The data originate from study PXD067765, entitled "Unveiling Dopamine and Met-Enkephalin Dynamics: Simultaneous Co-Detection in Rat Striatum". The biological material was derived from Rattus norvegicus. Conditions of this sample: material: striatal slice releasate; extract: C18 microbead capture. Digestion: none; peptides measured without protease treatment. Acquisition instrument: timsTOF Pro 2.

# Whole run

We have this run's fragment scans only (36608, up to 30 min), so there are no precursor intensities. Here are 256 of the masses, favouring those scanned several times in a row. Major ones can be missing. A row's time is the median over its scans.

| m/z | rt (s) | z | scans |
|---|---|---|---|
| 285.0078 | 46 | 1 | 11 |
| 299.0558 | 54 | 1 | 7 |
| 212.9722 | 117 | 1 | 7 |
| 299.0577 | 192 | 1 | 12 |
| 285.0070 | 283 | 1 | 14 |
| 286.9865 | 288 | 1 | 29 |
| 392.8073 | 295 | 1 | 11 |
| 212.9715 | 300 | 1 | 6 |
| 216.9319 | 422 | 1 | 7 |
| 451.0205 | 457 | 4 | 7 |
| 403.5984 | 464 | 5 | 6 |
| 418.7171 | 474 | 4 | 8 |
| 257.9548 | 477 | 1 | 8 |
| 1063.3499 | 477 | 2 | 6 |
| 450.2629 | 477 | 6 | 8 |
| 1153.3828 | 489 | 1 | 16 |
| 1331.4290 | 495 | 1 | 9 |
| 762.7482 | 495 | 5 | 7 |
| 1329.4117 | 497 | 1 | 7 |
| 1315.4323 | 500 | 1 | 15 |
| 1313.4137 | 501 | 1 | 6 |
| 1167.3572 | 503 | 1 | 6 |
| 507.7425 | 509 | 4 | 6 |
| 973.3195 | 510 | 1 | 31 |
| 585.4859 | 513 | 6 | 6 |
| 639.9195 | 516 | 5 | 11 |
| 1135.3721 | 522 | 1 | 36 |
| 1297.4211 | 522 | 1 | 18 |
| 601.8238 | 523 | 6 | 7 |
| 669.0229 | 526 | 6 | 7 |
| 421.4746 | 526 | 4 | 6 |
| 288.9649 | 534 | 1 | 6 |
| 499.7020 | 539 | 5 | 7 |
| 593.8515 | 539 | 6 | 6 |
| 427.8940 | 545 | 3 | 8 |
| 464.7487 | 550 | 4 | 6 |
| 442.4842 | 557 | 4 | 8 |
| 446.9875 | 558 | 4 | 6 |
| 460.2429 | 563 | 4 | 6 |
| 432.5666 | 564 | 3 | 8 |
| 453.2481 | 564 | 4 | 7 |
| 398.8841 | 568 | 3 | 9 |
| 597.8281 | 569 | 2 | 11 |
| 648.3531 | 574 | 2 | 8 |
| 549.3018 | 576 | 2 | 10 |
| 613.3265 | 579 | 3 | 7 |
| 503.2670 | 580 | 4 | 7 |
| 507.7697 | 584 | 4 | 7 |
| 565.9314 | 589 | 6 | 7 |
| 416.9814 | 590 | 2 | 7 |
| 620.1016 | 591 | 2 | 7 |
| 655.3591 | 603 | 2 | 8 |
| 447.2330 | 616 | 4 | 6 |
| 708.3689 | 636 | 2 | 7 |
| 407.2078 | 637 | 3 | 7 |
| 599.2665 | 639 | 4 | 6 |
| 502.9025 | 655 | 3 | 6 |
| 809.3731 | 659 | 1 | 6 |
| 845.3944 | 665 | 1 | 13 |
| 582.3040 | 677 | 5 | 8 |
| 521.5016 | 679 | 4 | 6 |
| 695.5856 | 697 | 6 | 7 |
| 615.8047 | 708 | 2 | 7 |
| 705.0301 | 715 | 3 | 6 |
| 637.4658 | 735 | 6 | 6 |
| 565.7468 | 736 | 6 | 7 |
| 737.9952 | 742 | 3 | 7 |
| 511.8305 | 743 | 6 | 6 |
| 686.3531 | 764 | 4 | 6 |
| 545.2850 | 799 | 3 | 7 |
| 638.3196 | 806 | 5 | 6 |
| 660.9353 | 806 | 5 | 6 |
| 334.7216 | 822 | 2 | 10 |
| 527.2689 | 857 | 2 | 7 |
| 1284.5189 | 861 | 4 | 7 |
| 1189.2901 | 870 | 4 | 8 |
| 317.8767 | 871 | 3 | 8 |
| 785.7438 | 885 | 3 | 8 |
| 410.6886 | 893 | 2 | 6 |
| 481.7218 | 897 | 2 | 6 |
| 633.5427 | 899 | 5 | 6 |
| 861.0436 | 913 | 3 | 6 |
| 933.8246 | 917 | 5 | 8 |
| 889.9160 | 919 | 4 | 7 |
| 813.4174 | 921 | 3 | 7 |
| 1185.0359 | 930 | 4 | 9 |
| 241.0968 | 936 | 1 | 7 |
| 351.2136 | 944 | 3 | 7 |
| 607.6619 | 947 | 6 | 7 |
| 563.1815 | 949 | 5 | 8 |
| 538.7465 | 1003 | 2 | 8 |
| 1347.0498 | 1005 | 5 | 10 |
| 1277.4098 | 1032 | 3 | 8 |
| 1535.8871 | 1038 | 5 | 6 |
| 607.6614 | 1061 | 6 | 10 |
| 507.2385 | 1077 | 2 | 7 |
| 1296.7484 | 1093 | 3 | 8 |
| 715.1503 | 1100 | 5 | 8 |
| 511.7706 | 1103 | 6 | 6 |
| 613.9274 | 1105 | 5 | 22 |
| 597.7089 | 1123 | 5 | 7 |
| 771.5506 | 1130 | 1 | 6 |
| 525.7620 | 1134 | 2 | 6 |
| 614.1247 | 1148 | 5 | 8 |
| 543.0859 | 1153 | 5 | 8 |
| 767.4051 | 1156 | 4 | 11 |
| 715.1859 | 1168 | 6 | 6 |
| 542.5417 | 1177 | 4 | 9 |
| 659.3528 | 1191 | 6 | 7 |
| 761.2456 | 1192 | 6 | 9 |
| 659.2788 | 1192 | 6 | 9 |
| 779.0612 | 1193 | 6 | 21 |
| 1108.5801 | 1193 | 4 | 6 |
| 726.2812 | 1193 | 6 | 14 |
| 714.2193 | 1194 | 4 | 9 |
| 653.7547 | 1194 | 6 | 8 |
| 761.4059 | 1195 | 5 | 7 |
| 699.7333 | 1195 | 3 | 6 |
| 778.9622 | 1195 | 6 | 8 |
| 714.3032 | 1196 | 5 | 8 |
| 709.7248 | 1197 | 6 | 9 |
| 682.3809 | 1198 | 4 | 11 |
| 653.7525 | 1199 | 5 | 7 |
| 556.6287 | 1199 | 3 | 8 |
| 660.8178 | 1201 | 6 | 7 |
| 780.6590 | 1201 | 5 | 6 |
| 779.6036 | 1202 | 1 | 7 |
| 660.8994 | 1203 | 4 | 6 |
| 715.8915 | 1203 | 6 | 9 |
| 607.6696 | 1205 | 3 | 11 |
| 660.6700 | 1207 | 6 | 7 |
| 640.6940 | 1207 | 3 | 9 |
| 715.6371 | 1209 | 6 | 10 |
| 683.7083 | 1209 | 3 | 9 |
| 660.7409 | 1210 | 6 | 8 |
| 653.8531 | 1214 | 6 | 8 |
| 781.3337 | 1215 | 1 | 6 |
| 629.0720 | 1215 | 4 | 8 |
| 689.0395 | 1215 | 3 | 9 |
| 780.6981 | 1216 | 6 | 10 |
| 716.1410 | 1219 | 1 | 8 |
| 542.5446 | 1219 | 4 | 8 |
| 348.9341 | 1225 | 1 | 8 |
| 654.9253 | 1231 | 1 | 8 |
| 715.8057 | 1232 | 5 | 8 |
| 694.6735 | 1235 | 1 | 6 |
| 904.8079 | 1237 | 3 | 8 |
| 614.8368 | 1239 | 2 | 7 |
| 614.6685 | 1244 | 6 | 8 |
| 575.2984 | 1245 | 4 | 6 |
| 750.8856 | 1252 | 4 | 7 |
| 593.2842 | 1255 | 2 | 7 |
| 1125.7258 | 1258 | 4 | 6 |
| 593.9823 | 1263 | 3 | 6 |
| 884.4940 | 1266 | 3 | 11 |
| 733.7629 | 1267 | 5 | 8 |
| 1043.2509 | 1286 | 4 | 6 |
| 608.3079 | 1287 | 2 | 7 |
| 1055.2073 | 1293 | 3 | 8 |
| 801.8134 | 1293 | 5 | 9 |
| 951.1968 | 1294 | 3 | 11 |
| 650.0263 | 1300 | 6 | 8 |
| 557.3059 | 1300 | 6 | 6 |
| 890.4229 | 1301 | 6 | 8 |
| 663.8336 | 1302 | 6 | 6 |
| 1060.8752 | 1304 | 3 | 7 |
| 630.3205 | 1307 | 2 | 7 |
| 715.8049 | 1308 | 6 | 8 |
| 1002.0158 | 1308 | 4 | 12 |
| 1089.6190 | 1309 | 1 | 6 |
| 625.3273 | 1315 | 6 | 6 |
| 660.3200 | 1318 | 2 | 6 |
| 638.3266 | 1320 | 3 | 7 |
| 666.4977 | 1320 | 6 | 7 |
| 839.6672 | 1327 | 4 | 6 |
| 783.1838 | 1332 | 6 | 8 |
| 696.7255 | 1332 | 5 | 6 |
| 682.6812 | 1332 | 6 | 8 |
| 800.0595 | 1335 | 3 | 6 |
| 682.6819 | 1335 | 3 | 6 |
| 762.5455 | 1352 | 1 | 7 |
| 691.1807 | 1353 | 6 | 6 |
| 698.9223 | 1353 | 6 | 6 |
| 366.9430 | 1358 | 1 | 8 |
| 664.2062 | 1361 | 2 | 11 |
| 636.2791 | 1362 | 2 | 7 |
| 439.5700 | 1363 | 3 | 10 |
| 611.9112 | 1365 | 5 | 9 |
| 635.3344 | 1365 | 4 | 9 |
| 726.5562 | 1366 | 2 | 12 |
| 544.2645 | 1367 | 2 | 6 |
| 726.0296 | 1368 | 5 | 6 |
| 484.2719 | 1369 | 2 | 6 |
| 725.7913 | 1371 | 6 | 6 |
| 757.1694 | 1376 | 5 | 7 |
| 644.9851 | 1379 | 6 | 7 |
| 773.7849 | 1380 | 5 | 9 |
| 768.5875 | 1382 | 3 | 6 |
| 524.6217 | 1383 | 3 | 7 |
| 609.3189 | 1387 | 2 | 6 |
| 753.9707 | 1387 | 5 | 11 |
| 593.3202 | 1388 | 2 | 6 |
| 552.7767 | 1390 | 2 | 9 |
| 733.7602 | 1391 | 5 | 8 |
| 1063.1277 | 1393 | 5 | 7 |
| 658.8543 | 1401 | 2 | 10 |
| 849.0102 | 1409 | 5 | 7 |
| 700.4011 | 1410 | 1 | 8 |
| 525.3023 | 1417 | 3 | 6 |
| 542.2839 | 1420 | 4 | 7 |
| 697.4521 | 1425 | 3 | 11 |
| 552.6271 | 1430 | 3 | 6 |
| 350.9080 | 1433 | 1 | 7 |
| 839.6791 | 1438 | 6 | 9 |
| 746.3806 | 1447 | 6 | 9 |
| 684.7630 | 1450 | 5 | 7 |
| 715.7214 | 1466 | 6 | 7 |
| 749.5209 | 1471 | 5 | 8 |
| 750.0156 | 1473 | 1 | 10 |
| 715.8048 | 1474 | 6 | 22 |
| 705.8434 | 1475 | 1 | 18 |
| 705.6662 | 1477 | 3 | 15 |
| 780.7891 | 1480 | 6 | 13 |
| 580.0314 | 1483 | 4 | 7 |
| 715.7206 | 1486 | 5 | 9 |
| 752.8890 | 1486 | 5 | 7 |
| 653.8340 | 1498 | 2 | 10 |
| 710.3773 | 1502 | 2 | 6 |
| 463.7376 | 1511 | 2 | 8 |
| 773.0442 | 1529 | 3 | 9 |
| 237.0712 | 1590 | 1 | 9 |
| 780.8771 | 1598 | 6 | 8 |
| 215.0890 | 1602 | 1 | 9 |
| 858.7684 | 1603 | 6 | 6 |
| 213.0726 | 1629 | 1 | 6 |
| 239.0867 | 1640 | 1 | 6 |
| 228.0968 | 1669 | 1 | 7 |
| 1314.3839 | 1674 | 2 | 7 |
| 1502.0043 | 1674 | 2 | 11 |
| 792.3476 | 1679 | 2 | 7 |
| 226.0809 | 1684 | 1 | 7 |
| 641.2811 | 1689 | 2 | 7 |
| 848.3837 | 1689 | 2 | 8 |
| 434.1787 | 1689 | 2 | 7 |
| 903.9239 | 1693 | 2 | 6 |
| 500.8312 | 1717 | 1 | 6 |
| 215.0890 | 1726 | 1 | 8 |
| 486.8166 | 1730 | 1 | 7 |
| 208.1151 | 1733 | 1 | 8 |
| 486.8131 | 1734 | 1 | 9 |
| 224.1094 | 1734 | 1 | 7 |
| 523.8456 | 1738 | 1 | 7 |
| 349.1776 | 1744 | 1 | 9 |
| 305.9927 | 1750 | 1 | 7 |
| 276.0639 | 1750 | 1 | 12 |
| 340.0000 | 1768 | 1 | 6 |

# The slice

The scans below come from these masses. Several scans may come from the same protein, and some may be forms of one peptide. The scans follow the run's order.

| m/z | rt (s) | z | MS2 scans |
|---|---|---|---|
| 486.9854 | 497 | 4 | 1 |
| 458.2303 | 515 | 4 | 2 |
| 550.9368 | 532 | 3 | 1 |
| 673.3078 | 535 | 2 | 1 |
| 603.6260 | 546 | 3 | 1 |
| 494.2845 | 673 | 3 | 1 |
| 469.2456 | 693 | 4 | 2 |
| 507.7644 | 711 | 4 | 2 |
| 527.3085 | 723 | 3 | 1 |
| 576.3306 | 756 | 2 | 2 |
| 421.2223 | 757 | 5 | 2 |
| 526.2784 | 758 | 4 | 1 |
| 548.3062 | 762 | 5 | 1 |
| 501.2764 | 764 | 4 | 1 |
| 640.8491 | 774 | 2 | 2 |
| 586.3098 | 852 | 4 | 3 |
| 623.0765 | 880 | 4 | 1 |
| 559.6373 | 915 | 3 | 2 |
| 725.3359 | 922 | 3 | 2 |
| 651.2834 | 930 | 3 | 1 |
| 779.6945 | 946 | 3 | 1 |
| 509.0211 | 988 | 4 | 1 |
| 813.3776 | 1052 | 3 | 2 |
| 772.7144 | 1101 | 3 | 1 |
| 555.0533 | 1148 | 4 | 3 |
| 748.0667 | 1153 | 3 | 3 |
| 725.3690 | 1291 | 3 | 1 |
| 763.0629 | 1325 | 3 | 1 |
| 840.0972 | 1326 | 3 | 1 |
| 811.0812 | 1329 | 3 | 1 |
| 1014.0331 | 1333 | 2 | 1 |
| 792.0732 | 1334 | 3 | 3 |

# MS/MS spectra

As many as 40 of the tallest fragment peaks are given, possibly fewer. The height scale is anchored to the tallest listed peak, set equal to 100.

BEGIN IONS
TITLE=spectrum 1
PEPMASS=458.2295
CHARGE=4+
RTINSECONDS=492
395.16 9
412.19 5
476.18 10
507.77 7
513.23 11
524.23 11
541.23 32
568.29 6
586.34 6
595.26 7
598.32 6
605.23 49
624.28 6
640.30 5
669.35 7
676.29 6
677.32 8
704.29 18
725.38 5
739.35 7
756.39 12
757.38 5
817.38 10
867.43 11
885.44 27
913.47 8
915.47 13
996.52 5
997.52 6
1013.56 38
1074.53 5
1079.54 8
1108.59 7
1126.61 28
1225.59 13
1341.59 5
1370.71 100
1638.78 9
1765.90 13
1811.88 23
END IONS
Match: M[Oxidation]RDGEVIKESKQEHK
Match confidence: near certain
Could also be: -
Protein: Glial fibrillary acidic protein (Gfap, P47819)
Fragment matches:
mz,ion
395.16,int QEH
412.19,b4-CH4SO
476.18,b4
524.23,y4-NH3
541.23,b5-CH4SO
605.23,b5
640.30,b6-CH4SO
669.35,y5
676.29,a6
704.29,b6
739.35,y6-NH3
756.39,y6
757.38,y6 13C
817.38,b7
867.43,y7-H2O
885.44,y7
996.52,y8-NH3
1074.53,b9
1108.59,y9-H2O
1126.61,y9

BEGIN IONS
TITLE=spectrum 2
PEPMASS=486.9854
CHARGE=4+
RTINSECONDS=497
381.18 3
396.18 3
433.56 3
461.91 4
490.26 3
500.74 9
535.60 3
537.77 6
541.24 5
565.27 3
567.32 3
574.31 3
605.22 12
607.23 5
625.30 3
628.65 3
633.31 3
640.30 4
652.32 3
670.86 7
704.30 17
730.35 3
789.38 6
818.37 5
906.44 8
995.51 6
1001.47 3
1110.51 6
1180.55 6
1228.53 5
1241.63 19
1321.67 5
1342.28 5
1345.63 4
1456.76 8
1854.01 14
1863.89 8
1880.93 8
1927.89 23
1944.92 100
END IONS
Relative to scan 1, this peptide measures about 115.02 Da heavier. The peaks in common include scan 1's b5 and b6. Shifted by that mass: scan 1's y9 to 1241.63 (y10 here).
Match: M[Oxidation]RDGEVIKESKQEHKD
Match confidence: very likely
Could also be: -
Protein: Glial fibrillary acidic protein (Gfap, P47819)
Fragment matches:
mz,ion
381.18,y3-H2O
500.74,y8++
537.77,b9++
541.24,b5-CH4SO
605.22,b5
640.30,b6-CH4SO
670.86,y11++
704.30,b6
906.44,b15++
1241.63,y10
1944.92,p

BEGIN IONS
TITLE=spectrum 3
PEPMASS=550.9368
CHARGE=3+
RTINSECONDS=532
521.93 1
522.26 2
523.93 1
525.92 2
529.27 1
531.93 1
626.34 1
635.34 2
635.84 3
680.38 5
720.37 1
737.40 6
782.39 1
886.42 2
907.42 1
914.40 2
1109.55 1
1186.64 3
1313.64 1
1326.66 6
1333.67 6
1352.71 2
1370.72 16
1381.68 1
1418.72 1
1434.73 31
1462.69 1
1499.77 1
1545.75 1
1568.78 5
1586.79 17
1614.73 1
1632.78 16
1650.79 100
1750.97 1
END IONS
Match: SETM[Oxidation]VRGHGPTRHLG
Match confidence: near certain
Could also be: -
Protein: Glial fibrillary acidic protein (Gfap, P47819)
Fragment matches:
mz,ion
521.93,y14+++
680.38,y6
720.37,y7-NH3
737.40,y7
782.39,y14++
886.42,a8
907.42,b9-CH4SO
914.40,b8
1186.64,y11
1333.67,y12
1370.72,y13-CH4SO
1434.73,y13
1462.69,b13
1499.77,y14-CH4SO
1545.75,y14-H2O
1650.79,p

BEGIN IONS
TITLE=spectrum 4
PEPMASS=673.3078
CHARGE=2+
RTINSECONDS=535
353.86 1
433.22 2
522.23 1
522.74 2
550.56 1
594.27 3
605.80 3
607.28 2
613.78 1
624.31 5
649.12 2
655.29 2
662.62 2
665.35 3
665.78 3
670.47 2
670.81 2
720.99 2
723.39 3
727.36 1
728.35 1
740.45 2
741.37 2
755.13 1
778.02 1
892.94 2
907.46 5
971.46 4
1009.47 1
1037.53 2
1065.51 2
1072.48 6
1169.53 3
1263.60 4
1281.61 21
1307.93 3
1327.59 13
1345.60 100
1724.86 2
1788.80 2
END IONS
Match: ASSETM[Oxidation]VRGHGPT
Match confidence: very likely
Could also be: -
Protein: Glial fibrillary acidic protein (Gfap, P47819)
Fragment matches:
mz,ion
594.27,y11++
607.28,y6-NH3
613.78,b12++
624.31,y6
723.39,y7
907.46,y9-CH4SO
971.46,y9
1065.51,b11-CH4SO
1072.48,b10
1169.53,y11-H2O
1345.60,p

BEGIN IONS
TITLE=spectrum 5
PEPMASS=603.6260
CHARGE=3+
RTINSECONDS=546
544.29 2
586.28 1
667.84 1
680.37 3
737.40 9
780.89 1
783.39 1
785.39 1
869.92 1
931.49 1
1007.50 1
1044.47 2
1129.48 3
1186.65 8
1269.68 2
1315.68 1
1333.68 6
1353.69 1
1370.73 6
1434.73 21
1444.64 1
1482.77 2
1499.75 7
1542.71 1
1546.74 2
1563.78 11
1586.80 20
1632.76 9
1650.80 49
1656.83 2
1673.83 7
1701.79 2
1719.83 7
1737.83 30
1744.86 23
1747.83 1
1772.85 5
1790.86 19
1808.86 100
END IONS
Relative to scan 3, this peptide measures about 158.07 Da heavier. The peaks in common include that scan's y6, y7, y11, y12 and y13.
Match: ASSETM[Oxidation]VRGHGPTRHLG
Match confidence: near certain
Could also be: -
Protein: Glial fibrillary acidic protein (Gfap, P47819)
Fragment matches:
mz,ion
544.29,y10++
680.37,y6
737.40,y7
931.49,y9
1129.48,b11
1186.65,y11
1269.68,y12-CH4SO
1315.68,y12-H2O
1333.68,y12
1370.73,y13-CH4SO
1434.73,y13
1499.75,y14-CH4SO
1546.74,y14-NH3
1563.78,y14
1586.80,y15-CH4SO
1632.76,y15-H2O
1650.80,y15
1673.83,y16-CH4SO
1719.83,y16-H2O
1737.83,y16
1808.86,p

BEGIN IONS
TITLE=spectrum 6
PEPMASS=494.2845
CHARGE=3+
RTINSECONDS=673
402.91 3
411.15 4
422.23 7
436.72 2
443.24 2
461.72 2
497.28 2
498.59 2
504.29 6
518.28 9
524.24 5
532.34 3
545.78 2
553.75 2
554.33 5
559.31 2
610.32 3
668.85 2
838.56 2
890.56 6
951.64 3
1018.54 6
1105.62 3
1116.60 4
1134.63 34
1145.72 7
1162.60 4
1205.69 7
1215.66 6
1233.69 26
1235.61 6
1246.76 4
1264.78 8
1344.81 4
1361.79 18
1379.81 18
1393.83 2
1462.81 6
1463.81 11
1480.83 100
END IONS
Match: SEGHLKRNIVVKT
Match confidence: near certain
Could also be: -
Protein: Glial fibrillary acidic protein (Gfap, P47819)
Fragment matches:
mz,ion
411.15,b4
518.28,b9++
524.24,b5
559.31,b10-NH3++
1018.54,b9-NH3
1116.60,b10-H2O
1134.63,b10
1205.69,a11
1215.66,b11-H2O
1233.69,b11
1246.76,y11-H2O
1264.78,y11
1361.79,b12
1393.83,y12
1480.83,p

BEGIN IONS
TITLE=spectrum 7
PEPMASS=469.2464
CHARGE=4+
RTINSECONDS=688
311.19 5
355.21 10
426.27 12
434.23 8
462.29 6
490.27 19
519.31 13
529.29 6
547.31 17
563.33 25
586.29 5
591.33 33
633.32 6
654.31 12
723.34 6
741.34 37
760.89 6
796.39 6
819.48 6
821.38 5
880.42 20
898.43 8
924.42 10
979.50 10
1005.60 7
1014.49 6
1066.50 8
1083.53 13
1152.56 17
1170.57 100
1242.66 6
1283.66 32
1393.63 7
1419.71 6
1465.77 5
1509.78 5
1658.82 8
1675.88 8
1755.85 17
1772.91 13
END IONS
Match: TPRVHISSVRSGYSTAR
Match confidence: near certain
Could also be: -
Protein: Neurofilament light polypeptide (Nefl, P19527)
Fragment matches:
mz,ion
355.21,b3
434.23,y4
563.33,a5
591.33,b5
633.32,y12-H2O++
654.31,y6
723.34,y7-H2O
741.34,y7
880.42,y8-NH3
979.50,y9-NH3
1066.50,y10-NH3
1083.53,y10
1152.56,y11-H2O
1170.57,y11
1283.66,y12
1509.78,b14-H2O
1658.82,y15-NH3
1675.88,y15
1772.91,y16

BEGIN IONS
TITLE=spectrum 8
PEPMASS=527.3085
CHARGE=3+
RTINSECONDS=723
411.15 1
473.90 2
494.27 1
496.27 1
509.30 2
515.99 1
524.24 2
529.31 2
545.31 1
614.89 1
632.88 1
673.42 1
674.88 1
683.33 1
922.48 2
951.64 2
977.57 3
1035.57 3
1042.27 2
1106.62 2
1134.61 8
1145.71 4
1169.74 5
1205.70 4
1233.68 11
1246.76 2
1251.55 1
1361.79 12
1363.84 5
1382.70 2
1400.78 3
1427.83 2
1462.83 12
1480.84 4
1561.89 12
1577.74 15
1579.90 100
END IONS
Compared with scan 6, the neutral mass is about 99.07 Da heavier. Recurring here: that scan's b4, b5, b10, b11 and b12. Moved by the same mass: that scan's y11 to 1363.84 (y12 here).
Match: SEGHLKRNIVVKTV
Match confidence: near certain
Could also be: -
Protein: Glial fibrillary acidic protein (Gfap, P47819)
Fragment matches:
mz,ion
411.15,b4
524.24,b5
673.42,y12-H2O++
922.48,b8
1035.57,b9
1106.62,a10
1134.61,b10
1169.74,y10
1205.70,a11
1233.68,b11
1361.79,b12
1363.84,y12
1462.83,b13
1579.90,p

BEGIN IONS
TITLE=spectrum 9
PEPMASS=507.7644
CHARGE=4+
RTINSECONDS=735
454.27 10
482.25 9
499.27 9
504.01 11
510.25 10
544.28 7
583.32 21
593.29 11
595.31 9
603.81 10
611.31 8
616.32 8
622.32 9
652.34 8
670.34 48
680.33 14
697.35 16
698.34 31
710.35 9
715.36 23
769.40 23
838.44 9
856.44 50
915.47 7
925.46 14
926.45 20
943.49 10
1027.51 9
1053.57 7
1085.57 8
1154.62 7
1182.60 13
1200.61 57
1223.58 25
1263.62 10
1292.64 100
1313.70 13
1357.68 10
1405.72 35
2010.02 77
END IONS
Match: QIRETSLDTKSVSEGHLK
Match confidence: near certain
Could also be: -
Protein: Glial fibrillary acidic protein (Gfap, P47819)
Fragment matches:
mz,ion
454.27,y4
510.25,b4-NH3
544.28,y15+++
583.32,y5
611.31,b5-NH3
652.34,y6-H2O
670.34,y6
697.35,b6-H2O
698.34,b6-NH3
715.36,b6
769.40,y7
838.44,y8-H2O
856.44,y8
925.46,b8-H2O
926.45,b8-NH3
943.49,b8
1027.51,b9-NH3
1085.57,y10
1154.62,b10-H2O
1182.60,y11-H2O
1200.61,y11
1313.70,y12

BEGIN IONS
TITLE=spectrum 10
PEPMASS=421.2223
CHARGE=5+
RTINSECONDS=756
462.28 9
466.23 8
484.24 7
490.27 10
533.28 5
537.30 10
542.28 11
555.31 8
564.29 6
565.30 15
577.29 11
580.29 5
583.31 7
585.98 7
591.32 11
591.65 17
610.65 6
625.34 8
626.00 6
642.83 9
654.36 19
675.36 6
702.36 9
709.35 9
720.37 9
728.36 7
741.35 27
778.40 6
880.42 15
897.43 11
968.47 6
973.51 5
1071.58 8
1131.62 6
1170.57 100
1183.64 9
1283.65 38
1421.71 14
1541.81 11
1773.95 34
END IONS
Relative to scan 7, the neutral mass is about 228.12 Da heavier. Shared peaks include that scan's y7, y11 and y12. Moved by the same mass: that scan's b3 to 583.31 (b5 here).
Match: VETPRVHISSVRSGYSTAR
Match confidence: near certain
Could also be: -
Protein: Neurofilament light polypeptide (Nefl, P19527)
Fragment matches:
mz,ion
484.24,int ETPR
533.28,y10-H2O++
542.28,y10++
555.31,a5
565.30,b5-H2O
577.29,y11-NH3++
583.31,b5
585.98,b16+++
591.65,y16+++
625.34,y17+++
702.36,y13-NH3++
741.35,y7
880.42,y8-NH3
897.43,y8
1170.57,y11
1283.65,y12

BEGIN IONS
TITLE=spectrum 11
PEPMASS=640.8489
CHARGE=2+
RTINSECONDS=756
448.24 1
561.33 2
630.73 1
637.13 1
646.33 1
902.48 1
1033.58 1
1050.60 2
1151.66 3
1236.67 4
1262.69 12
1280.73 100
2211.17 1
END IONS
Match: ETPRVHISSVR
Match confidence: very likely
Could also be: -
Protein: Neurofilament light polypeptide (Nefl, P19527)
Fragment matches:
mz,ion
448.24,y4
561.33,y5
902.48,b8-H2O
1033.58,y9-NH3
1050.60,y9
1151.66,y10

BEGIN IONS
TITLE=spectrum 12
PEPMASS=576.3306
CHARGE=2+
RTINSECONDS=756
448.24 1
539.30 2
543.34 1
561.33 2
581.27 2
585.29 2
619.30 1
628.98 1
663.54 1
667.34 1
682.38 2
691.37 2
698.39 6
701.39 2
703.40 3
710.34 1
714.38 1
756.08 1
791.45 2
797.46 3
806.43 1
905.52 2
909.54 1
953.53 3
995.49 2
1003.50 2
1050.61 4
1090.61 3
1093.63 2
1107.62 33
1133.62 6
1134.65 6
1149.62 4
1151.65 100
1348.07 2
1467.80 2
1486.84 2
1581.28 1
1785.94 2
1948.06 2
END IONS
Relative to scan 11, the neutral mass is about 129.04 Da lighter. The peaks in common include that scan's y4, y5 and y9.
Match: TPRVHISSVR
Match confidence: very likely
Could also be: -
Protein: Neurofilament light polypeptide (Nefl, P19527)
Fragment matches:
mz,ion
448.24,y4
561.33,y5
698.39,y6
791.45,b7
797.46,y7
953.53,y8
1050.61,y9
1151.65,p

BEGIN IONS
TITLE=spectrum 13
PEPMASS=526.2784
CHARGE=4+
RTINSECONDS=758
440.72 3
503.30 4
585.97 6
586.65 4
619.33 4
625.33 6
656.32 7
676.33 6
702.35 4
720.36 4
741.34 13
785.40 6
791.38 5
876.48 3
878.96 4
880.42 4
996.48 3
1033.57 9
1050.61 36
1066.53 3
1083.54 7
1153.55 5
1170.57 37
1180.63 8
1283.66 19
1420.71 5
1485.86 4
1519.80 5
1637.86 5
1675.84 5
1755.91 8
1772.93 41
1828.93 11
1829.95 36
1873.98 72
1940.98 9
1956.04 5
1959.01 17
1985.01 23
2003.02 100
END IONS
The same neutral mass as scan 10, in a different charge state and at about the same time. Recurring here: scan 10's b16+++, y7, y11, y12 and y17+++.
Match: VETPRVHISSVRSGYSTAR
Match confidence: near certain
Could also be: -
Protein: Neurofilament light polypeptide (Nefl, P19527)
Fragment matches:
mz,ion
585.97,b16+++
625.33,y17+++
702.35,y13-NH3++
741.34,y7
880.42,y8-NH3
1066.53,y10-NH3
1083.54,y10
1153.55,y11-NH3
1170.57,y11
1283.66,y12
1420.71,y13
1519.80,y14
1755.91,b16
1772.93,y16
1873.98,y17
1985.01,y18-H2O
2003.02,y18

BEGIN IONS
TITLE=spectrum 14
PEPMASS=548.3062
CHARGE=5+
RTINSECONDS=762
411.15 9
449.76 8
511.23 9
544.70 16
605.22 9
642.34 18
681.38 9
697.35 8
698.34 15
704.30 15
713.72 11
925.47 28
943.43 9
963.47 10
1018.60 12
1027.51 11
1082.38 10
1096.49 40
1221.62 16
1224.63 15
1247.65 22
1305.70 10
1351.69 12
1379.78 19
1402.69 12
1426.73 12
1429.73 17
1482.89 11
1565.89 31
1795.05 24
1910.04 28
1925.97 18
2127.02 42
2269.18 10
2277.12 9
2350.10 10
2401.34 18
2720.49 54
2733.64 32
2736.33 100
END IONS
Against scan 9, the neutral mass is about 709.47 Da heavier. Shifted by that mass: that scan's y6 to 1379.78 (y12 here), y8 to 1565.89 (y14 here), y10 to 1795.05 (y16 here), y11 to 1910.04 (y17 here).
Match: QIRETSLDTKSVSEGHLKRNIVVK
Match confidence: toss-up
Could also be: -
Protein: Glial fibrillary acidic protein (Gfap, P47819), if the peptide is right
Fragment matches:
mz,ion
544.70,p-H2O^5
681.38,y12-H2O++
697.35,b6-H2O
698.34,b6-NH3
925.47,b8-H2O
1027.51,b9-NH3
1379.78,y12
1565.89,y14
1795.05,y16
1910.04,y17

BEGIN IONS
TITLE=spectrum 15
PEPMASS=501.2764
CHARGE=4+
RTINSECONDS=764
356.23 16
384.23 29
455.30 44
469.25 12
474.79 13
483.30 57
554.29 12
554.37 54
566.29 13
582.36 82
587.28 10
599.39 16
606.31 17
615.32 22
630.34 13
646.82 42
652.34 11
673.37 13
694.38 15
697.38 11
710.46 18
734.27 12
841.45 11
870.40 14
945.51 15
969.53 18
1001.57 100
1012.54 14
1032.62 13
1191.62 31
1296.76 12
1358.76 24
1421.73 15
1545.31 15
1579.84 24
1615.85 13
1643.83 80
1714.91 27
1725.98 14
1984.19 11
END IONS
Match: RNIVVKTVEM[Oxidation]RDGEVIK
Match confidence: very likely
Could also be: -
Protein: Glial fibrillary acidic protein (Gfap, P47819)
Fragment matches:
mz,ion
356.23,a3
384.23,b3
455.30,a4
483.30,b4
554.37,a5
582.36,b5
646.82,y11++
710.46,b6
1579.84,b14-CH4SO
1615.85,a14
1643.83,b14
1714.91,y15-NH3

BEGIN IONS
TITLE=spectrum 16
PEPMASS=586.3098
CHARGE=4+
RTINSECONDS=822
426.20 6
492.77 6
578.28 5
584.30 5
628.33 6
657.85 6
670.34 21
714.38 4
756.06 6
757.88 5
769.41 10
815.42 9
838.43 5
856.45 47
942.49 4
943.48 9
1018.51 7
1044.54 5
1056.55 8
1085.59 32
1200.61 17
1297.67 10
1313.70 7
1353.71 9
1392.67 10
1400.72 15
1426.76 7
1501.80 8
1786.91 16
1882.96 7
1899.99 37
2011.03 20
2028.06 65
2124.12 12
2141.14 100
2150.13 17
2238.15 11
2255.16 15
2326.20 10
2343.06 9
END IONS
Compared with scan 9, the neutral mass is about 314.18 Da heavier. Shared peaks include that scan's y6, y7, y8, y10, y11 and y12.
Match: SNLQIRETSLDTKSVSEGHLK
Match confidence: near certain
Could also be: -
Protein: Glial fibrillary acidic protein (Gfap, P47819)
Fragment matches:
mz,ion
426.20,b4-NH3
492.77,y9++
670.34,y6
714.38,y19+++
769.41,y7
838.43,y8-H2O
856.45,y8
942.49,b8
1085.59,y10
1200.61,y11
1313.70,y12
1400.72,y13
1786.91,y16
1882.96,y17-NH3
1899.99,y17
2011.03,y18-NH3
2028.06,y18
2124.12,y19-NH3
2141.14,y19
2238.15,y20-NH3
2255.16,y20

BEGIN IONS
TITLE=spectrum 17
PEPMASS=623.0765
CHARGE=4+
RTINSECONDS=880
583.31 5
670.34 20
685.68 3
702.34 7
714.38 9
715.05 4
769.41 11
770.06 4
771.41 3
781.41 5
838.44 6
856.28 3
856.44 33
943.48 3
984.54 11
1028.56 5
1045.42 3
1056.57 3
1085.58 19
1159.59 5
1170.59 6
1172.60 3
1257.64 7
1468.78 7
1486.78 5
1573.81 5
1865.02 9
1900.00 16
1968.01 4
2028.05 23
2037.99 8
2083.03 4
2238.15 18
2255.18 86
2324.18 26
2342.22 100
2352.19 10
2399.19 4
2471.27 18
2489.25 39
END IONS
Against scan 16, this peptide measures about 147.07 Da heavier. Recurring here: scan 16's y6, y7, y8, y10, y17, y18, y19+++ and y20.
Match: FSNLQIRETSLDTKSVSEGHLK
Match confidence: near certain
Could also be: -
Protein: Glial fibrillary acidic protein (Gfap, P47819)
Fragment matches:
mz,ion
583.31,y5
670.34,y6
714.38,y19+++
769.41,y7
781.41,y21+++
838.44,y8-H2O
856.44,y8
984.54,y9
1085.58,y10
1900.00,y17
2028.05,y18
2238.15,y20-NH3
2255.18,y20
2324.18,y21-H2O
2342.22,y21
2489.25,p

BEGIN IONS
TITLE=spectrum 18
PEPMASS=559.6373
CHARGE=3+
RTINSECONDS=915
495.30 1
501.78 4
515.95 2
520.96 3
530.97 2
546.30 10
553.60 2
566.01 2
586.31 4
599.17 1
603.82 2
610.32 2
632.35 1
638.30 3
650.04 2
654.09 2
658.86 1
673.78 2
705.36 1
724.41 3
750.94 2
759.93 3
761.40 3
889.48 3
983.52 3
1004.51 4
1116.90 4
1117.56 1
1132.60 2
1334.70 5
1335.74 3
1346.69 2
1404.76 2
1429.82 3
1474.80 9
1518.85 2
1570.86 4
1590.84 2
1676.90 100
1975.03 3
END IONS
Match: SAALKDIRAQYEKLA
Match confidence: very likely
Could also be: -
Protein: Neurofilament light polypeptide (Nefl, P19527)
Fragment matches:
mz,ion
546.30,y9++
586.31,b6
603.82,y10++
658.86,y11-H2O++
724.41,y12++
750.94,y13-H2O++
759.93,y13++
1334.70,y11
1346.69,b12
1429.82,y12-H2O
1474.80,b13
1518.85,y13
1570.86,b14-NH3
1676.90,p

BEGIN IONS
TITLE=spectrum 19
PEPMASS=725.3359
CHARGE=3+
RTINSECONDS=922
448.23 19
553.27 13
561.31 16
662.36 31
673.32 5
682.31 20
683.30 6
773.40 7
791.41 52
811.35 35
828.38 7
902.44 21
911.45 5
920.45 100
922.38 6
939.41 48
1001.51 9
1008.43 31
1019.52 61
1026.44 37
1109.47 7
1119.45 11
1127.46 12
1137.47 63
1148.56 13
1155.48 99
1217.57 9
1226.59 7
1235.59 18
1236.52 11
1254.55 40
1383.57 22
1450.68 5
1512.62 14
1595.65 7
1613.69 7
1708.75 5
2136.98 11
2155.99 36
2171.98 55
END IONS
Match: TSHVQEEQSEVEETIEATK
Match confidence: near certain
Could also be: -
Protein: Neurofilament light polypeptide (Nefl, P19527)
Fragment matches:
mz,ion
448.23,y4
553.27,b5
561.31,y5
662.36,y6
673.32,y12-H2O++
682.31,b6
683.30,b12-H2O++
773.40,y7-H2O
791.41,y7
811.35,b7
902.44,y8-H2O
920.45,y8
922.38,b8-NH3
939.41,b8
1001.51,y9-H2O
1008.43,b9-H2O
1019.52,y9
1026.44,b9
1137.47,b10-H2O
1148.56,y10
1155.48,b10
1217.57,y11-H2O
1235.59,y11
1236.52,b11-H2O
1254.55,b11
1383.57,b12
1512.62,b13
1595.65,b14-H2O
1613.69,b14
1708.75,b15-H2O

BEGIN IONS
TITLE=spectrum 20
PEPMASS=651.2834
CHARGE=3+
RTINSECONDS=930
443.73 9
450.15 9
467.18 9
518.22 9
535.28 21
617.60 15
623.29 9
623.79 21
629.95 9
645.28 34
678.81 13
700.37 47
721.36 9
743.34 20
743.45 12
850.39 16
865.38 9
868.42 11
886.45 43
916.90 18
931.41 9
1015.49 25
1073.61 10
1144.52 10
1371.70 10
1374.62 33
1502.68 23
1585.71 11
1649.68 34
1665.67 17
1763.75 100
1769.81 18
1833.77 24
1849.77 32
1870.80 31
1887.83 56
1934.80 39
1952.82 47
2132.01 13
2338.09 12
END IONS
Match: TSNM[Oxidation]QETEEWYRSKF
Match confidence: near certain
Could also be: -
Protein: Glial fibrillary acidic protein (Gfap, P47819)
Fragment matches:
mz,ion
443.73,y6++
450.15,b4
535.28,int YRSK
617.60,y14+++
623.29,y9++
629.95,p-CH4SO+++
645.28,p-H2O+++
678.81,y10-H2O++
700.37,y5
743.34,y11-NH3++
868.42,y6-H2O
886.45,y6
916.90,y14-H2O++
1015.49,y7
1144.52,y8
1374.62,y10
1502.68,y11
1585.71,y12-CH4SO
1649.68,y12
1763.75,y13
1833.77,y14-NH3

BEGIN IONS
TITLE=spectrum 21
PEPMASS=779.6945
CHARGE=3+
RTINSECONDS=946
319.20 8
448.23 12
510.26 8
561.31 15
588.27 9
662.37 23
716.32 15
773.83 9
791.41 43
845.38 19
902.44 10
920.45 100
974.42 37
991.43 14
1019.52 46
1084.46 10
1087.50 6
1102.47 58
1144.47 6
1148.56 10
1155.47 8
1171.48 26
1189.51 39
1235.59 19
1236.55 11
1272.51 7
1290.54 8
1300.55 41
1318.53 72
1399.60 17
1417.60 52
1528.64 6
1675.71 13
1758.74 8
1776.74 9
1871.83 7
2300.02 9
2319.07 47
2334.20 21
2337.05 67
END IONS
Relative to scan 19, this peptide measures about 163.08 Da heavier. The peaks in common include scan 19's y4, y5, y6, y7, y8, y9, y10 and y11. Moved by the same mass: scan 19's b6 to 845.38 (b7 here), b7 to 974.42 (b8 here), b8 to 1102.47 (b9 here), b9 to 1189.51 (b10 here), b11 to 1417.60 (b12 here).
Match: YTSHVQEEQSEVEETIEATK
Match confidence: near certain
Could also be: -
Protein: Neurofilament light polypeptide (Nefl, P19527)
Fragment matches:
mz,ion
319.20,y3
448.23,y4
510.26,y9++
561.31,y5
588.27,b5
662.37,y6
716.32,b6
773.83,b13++
791.41,y7
845.38,b7
902.44,y8-H2O
920.45,y8
974.42,b8
1019.52,y9
1084.46,b9-H2O
1087.50,y19++
1102.47,b9
1148.56,y10
1171.48,b10-H2O
1189.51,b10
1235.59,y11
1290.54,a11
1300.55,b11-H2O
1318.53,b11
1399.60,b12-H2O
1417.60,b12
1528.64,b13-H2O
1675.71,b14
1758.74,b15-H2O
1776.74,b15
1871.83,b16-H2O
2337.05,p

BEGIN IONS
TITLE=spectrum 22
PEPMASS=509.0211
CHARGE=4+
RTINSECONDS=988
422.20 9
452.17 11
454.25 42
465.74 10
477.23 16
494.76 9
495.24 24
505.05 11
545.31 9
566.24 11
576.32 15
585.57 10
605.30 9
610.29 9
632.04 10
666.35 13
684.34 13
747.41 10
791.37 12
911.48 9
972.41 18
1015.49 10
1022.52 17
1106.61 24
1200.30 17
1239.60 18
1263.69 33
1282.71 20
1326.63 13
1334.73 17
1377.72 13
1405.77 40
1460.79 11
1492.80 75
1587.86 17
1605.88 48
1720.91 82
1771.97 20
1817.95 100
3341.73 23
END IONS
Match: SKPDLSAALKDIRAQYEK
Match confidence: near certain
Could also be: -
Protein: Neurofilament light polypeptide (Nefl, P19527)
Fragment matches:
mz,ion
454.25,y7++
1022.52,y8
1263.69,y10
1334.73,y11
1405.77,y12
1492.80,y13
1587.86,y14-H2O
1605.88,y14
1720.91,y15
1817.95,y16

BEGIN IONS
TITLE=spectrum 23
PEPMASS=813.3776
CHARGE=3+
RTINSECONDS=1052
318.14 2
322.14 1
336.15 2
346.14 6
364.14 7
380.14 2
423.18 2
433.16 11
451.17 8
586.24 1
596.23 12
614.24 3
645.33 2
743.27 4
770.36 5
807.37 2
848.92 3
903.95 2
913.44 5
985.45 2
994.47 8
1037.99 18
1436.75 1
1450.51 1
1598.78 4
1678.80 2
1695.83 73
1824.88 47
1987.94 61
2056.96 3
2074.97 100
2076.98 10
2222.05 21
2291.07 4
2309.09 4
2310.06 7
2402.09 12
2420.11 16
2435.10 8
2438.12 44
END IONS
Match: [Acetyl]-SSFSYEPYFSTSYKRRYVE
Match confidence: very likely
Could also be: -
Protein: Neurofilament light polypeptide (Nefl, P19527)
Fragment matches:
mz,ion
322.14,int SFS
336.15,a3
346.14,b3-H2O
364.14,b3
380.14,int SYE
423.18,a4
433.16,b4-H2O
451.17,b4
586.24,a5
596.23,b5-H2O
614.24,b5
743.27,b6
770.36,y18+++
807.37,p-H2O+++
903.95,y14-H2O++
994.47,y15++
1037.99,y16++
1598.78,y12
1678.80,y13-NH3
1695.83,y13
1824.88,y14
1987.94,y15
2056.96,y16-H2O
2074.97,y16
2222.05,y17
2291.07,b18
2309.09,y18
2310.06,y18 13C
2438.12,p

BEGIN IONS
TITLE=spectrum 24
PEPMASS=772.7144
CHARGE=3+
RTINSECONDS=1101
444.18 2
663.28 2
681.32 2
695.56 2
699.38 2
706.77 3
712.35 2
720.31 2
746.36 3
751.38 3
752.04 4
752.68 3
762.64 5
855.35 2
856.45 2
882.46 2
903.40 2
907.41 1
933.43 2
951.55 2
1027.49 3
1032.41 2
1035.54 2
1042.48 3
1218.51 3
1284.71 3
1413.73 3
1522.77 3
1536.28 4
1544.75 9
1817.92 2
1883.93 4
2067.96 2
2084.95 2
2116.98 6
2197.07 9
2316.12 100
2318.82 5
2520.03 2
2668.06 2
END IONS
Match: AKNM[Oxidation]QNAEEWFKSRFTVLT
Match confidence: very likely
Could also be: -
Protein: Neurofilament light polypeptide (Nefl, P19527)
Fragment matches:
mz,ion
444.18,b4-NH3
751.38,p-CH4SO+++
903.40,b8
933.43,b15-H2O++
951.55,y8
1032.41,b9
1042.48,b17++
1218.51,b10
1284.71,y10
1413.73,y11
1883.93,b15
2116.98,y17
2197.07,b18
2316.12,p

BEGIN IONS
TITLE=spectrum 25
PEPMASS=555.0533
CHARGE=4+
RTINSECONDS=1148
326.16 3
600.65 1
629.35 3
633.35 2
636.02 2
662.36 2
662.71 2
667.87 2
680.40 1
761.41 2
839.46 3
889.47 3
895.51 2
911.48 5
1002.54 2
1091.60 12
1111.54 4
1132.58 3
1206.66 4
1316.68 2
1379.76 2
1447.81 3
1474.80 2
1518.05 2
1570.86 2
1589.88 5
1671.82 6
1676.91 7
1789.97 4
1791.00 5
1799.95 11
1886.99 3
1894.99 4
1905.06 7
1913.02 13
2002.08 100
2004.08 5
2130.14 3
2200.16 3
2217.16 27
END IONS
Against scan 22, this peptide measures about 184.13 Da heavier. Moved by the same mass: scan 22's y8 to 1206.66 (y10 here), y10 to 1447.81 (y12 here), y12 to 1589.88 (y14 here), y13 to 1676.91 (y15 here), y14 to 1789.97 (y16 here).
Match: SKPDLSAALKDIRAQYEKLA
Match confidence: near certain
Could also be: -
Protein: Neurofilament light polypeptide (Nefl, P19527)
Fragment matches:
mz,ion
326.16,int PDL
667.87,y11++
895.51,y16++
1091.60,y9
1206.66,y10
1316.68,y11-H2O
1447.81,y12
1589.88,y14
1676.91,y15
1789.97,y16
1791.00,y16 13C
1886.99,b17
1905.06,y17
2002.08,y18
2130.14,y19

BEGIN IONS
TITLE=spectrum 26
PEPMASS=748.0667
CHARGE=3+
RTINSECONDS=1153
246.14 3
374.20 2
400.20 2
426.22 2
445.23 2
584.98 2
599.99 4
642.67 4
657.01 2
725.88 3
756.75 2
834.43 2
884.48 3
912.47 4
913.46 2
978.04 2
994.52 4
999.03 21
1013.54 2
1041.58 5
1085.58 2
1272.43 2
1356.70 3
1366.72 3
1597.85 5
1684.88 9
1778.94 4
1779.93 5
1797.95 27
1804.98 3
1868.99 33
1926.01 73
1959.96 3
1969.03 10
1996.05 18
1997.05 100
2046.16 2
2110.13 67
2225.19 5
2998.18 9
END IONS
Match: LSRM[Oxidation]TPPLPARVDFSLAGALN
Match confidence: near certain
Could also be: -
Protein: Glial fibrillary acidic protein (Gfap, P47819)
Fragment matches:
mz,ion
246.14,y2
374.20,y4
400.20,b7++
445.23,y5
725.88,b13++
834.43,b15-NH3++
884.48,a8
912.47,b8
999.03,b19++
1597.85,b14
1684.88,b15
1779.93,b16-H2O
1797.95,b16
1804.98,b17-CH4SO
1868.99,b17
1926.01,b18
1969.03,a19
1997.05,b19
2110.13,b20

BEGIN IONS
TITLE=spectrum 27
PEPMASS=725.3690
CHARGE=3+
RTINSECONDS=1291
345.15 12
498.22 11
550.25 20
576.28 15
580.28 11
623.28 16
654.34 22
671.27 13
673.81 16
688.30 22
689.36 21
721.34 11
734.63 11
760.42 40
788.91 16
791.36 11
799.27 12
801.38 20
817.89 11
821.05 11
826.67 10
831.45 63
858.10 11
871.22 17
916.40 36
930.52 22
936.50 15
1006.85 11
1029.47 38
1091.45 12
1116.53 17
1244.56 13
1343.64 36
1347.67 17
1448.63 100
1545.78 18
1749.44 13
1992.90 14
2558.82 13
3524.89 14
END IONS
Match: M[Oxidation]PSLENLDLSQVAAISNDLK
Match confidence: near certain
Could also be: -
Protein: Neurofilament light polypeptide (Nefl, P19527)
Fragment matches:
mz,ion
576.28,y5
654.34,int PSLENL
671.27,b6-NH3
688.30,b6
689.36,y6
760.42,y7
801.38,b7
831.45,y8
916.40,b8
930.52,y9
1029.47,b9
1116.53,b10
1244.56,b11
1343.64,b12

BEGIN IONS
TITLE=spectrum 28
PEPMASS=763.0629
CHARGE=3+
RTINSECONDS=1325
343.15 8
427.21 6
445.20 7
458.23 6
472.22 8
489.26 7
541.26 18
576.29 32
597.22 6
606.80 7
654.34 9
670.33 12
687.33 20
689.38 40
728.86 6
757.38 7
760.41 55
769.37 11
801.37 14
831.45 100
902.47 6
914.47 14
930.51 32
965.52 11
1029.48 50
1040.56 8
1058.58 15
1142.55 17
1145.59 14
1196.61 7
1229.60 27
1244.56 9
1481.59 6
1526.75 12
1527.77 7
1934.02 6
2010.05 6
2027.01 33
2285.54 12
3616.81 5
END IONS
Relative to scan 27, the neutral mass is about 113.08 Da heavier. Recurring here: that scan's y5, y6, y7, y8 and y9. Shifted by that mass: scan 27's b6 to 801.37 (b7 here), b7 to 914.47 (b8 here), b8 to 1029.48 (b9 here), b9 to 1142.55 (b10 here), b10 to 1229.60 (b11 here).
Match: LM[Oxidation]PSLENLDLSQVAAISNDLK
Match confidence: near certain
Could also be: -
Protein: Neurofilament light polypeptide (Nefl, P19527)
Fragment matches:
mz,ion
343.15,int NLD
427.21,b4-H2O
445.20,b4
472.22,y4-NH3
489.26,y4
576.29,y5
654.34,int PSLENL
687.33,b6
689.38,y6
757.38,p-NH3+++
760.41,y7
801.37,b7
831.45,y8
914.47,b8
930.51,y9
965.52,y18++
1029.48,b9
1040.56,y10-H2O
1058.58,y10
1142.55,b10
1145.59,y11
1229.60,b11
1527.77,b14
2010.05,y19-NH3
2027.01,y19

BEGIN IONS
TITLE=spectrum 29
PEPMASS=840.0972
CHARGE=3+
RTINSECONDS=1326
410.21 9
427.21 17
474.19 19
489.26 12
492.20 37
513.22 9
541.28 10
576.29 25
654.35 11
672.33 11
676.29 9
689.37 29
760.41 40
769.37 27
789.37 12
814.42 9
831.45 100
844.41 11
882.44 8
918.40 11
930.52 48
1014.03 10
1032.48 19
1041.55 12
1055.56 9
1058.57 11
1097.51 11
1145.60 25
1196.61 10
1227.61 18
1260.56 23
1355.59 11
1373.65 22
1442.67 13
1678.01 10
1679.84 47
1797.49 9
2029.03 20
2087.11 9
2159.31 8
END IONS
Against scan 28, this peptide measures about 231.10 Da heavier. Recurring here: that scan's y4, y5, y6, y7, y8, y9, y10 and y11. Shifted by that mass: scan 28's b4 to 676.29 (b7 here), b7 to 1032.48 (b10 here), b9 to 1260.56 (b12 here), b10 to 1373.65 (b13 here).
Match: SGSLM[Oxidation]PSLENLDLSQVAAISNDLK
Match confidence: near certain
Could also be: -
Protein: Neurofilament light polypeptide (Nefl, P19527)
Fragment matches:
mz,ion
427.21,int PSLE
474.19,b5-H2O
489.26,y4
492.20,b5
576.29,y5
676.29,b7
689.37,y6
760.41,y7
789.37,b8
814.42,y8-NH3
831.45,y8
918.40,b9
930.52,y9
1014.03,y19++
1032.48,b10
1041.55,y10-NH3
1058.57,y10
1145.60,y11
1260.56,b12
1373.65,b13
1442.67,b14-H2O

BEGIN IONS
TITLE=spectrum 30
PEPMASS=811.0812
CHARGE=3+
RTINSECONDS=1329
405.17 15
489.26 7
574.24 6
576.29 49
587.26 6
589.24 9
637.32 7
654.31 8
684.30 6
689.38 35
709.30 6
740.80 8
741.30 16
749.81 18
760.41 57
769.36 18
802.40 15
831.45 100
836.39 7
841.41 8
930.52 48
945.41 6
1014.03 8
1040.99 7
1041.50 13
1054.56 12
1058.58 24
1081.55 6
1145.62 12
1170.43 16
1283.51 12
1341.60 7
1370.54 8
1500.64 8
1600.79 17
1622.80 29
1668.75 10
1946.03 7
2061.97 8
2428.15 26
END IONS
Against scan 29, the neutral mass is about 87.05 Da lighter. Recurring here: that scan's y5, y6, y7, y8, y9, y10, y11 and y19++. Shifted by that mass: scan 29's b7 to 589.24 (b6 here), b10 to 945.41 (b9 here).
Match: GSLM[Oxidation]PSLENLDLSQVAAISNDLK
Match confidence: near certain
Could also be: -
Protein: Neurofilament light polypeptide (Nefl, P19527)
Fragment matches:
mz,ion
405.17,b4
489.26,y4
576.29,y5
589.24,b6
689.38,y6
760.41,y7
831.45,y8
930.52,y9
945.41,b9
1014.03,y19++
1041.50,b10-NH3
1058.58,y10
1145.62,y11
1600.79,b15

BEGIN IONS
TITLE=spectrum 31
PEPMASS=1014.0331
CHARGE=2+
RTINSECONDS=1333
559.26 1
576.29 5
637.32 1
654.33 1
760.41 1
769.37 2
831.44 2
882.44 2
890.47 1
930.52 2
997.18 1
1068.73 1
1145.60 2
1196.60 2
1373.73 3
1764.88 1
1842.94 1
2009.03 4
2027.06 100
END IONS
Relative to scan 27, this peptide measures about 147.03 Da lighter. Recurring here: that scan's y5, y7, y8 and y9. Shifted by that mass: scan 27's b7 to 654.33 (b6 here), b8 to 769.37 (b7 here), b9 to 882.44 (b8 here), b12 to 1196.60 (b11 here).
Match: PSLENLDLSQVAAISNDLK
Match confidence: very likely
Could also be: -
Protein: Neurofilament light polypeptide (Nefl, P19527)
Fragment matches:
mz,ion
559.26,y5-NH3
576.29,y5
637.32,b6-NH3
654.33,b6
760.41,y7
769.37,b7
831.44,y8
882.44,b8
930.52,y9
1145.60,y11
1196.60,b11
1373.73,y13
1842.94,y17
2027.06,p

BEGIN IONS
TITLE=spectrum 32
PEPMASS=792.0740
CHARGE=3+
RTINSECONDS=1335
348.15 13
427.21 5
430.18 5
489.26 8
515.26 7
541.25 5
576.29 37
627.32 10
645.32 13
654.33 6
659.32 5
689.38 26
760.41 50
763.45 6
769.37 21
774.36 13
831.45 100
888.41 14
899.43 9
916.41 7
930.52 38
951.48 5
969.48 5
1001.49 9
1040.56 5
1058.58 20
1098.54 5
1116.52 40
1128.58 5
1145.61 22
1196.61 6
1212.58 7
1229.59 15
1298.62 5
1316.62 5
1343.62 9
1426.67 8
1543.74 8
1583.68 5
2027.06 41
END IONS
Against scan 30, this peptide measures about 57.02 Da lighter. The peaks in common include scan 30's y4, y5, y6, y7, y8, y9, y10 and y11. Moved by the same mass: that scan's b4 to 348.15 (b3 here), b9 to 888.41 (b8 here), b15 to 1543.74 (b14 here).
Match: SLM[Oxidation]PSLENLDLSQVAAISNDLK
Match confidence: near certain
Could also be: -
Protein: Neurofilament light polypeptide (Nefl, P19527)
Fragment matches:
mz,ion
348.15,b3
427.21,int PSLE
430.18,int ISND
489.26,y4
541.25,int PSLEN
576.29,y5
627.32,b6-H2O
645.32,b6
654.33,int PSLENL
689.38,y6
760.41,y7
774.36,b7
831.45,y8
888.41,b8
930.52,y9
1001.49,b9
1040.56,y10-H2O
1058.58,y10
1116.52,b10
1128.58,y11-NH3
1145.61,y11
1212.58,b11-NH3
1229.59,b11
1298.62,b12-H2O
1316.62,b12
1426.67,b13-H2O
1543.74,b14
2027.06,y19

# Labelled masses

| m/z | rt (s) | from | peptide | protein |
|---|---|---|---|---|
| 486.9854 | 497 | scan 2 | M[Oxidation]RDGEVIKESKQEHKD | Gfap |
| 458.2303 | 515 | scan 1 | M[Oxidation]RDGEVIKESKQEHK | Gfap |
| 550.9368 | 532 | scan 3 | SETM[Oxidation]VRGHGPTRHLG | Gfap |
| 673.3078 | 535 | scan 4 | ASSETM[Oxidation]VRGHGPT | Gfap |
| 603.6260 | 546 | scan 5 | ASSETM[Oxidation]VRGHGPTRHLG | Gfap |
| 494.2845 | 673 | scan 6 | SEGHLKRNIVVKT | Gfap |
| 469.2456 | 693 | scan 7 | TPRVHISSVRSGYSTAR | Nefl |
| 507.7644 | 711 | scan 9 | QIRETSLDTKSVSEGHLK | Gfap |
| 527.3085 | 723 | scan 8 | SEGHLKRNIVVKTV | Gfap |
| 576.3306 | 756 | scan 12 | TPRVHISSVR | Nefl |
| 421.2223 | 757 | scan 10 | VETPRVHISSVRSGYSTAR | Nefl |
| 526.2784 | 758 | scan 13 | VETPRVHISSVRSGYSTAR | Nefl |
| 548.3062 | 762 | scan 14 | QIRETSLDTKSVSEGHLKRNIVVK (uncertain) | Gfap, if the peptide is right |
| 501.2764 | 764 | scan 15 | RNIVVKTVEM[Oxidation]RDGEVIK | Gfap |
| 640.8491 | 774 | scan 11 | ETPRVHISSVR | Nefl |
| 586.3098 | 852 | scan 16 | SNLQIRETSLDTKSVSEGHLK | Gfap |
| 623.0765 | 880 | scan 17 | FSNLQIRETSLDTKSVSEGHLK | Gfap |
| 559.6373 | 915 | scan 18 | SAALKDIRAQYEKLA | Nefl |
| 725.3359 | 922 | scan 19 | TSHVQEEQSEVEETIEATK | Nefl |
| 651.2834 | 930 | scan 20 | TSNM[Oxidation]QETEEWYRSKF | Gfap |
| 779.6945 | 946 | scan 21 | YTSHVQEEQSEVEETIEATK | Nefl |
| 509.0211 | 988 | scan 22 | SKPDLSAALKDIRAQYEK | Nefl |
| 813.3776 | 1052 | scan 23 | [Acetyl]-SSFSYEPYFSTSYKRRYVE | Nefl |
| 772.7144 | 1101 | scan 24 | AKNM[Oxidation]QNAEEWFKSRFTVLT | Nefl |
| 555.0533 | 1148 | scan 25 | SKPDLSAALKDIRAQYEKLA | Nefl |
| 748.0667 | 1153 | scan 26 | LSRM[Oxidation]TPPLPARVDFSLAGALN | Gfap |
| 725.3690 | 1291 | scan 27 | M[Oxidation]PSLENLDLSQVAAISNDLK | Nefl |
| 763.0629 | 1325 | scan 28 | LM[Oxidation]PSLENLDLSQVAAISNDLK | Nefl |
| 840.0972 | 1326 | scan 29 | SGSLM[Oxidation]PSLENLDLSQVAAISNDLK | Nefl |
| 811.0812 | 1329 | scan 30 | GSLM[Oxidation]PSLENLDLSQVAAISNDLK | Nefl |
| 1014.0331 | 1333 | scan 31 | PSLENLDLSQVAAISNDLK | Nefl |
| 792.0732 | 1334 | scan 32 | SLM[Oxidation]PSLENLDLSQVAAISNDLK | Nefl |

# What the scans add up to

- Scans 1, 2, 3, 4, 5, 6, 8, 9, 15, 16, 17, 20 and 26: 13 peptides of Glial fibrillary acidic protein (Gfap, P47819). These scans cover residues 14-30, 37-57, 245-259 and 382-428 of its 430 residues. Scan 14 may belong here too.
- Scans 7, 10, 11, 12, 13, 18, 19, 21, 22, 23, 24, 25, 27, 28, 29, 30, 31 and 32: 17 peptides of Neurofilament light polypeptide (Nefl, P19527). These scans cover residues 2-37, 61-84, 251-289 and 444-463 of its 542 residues.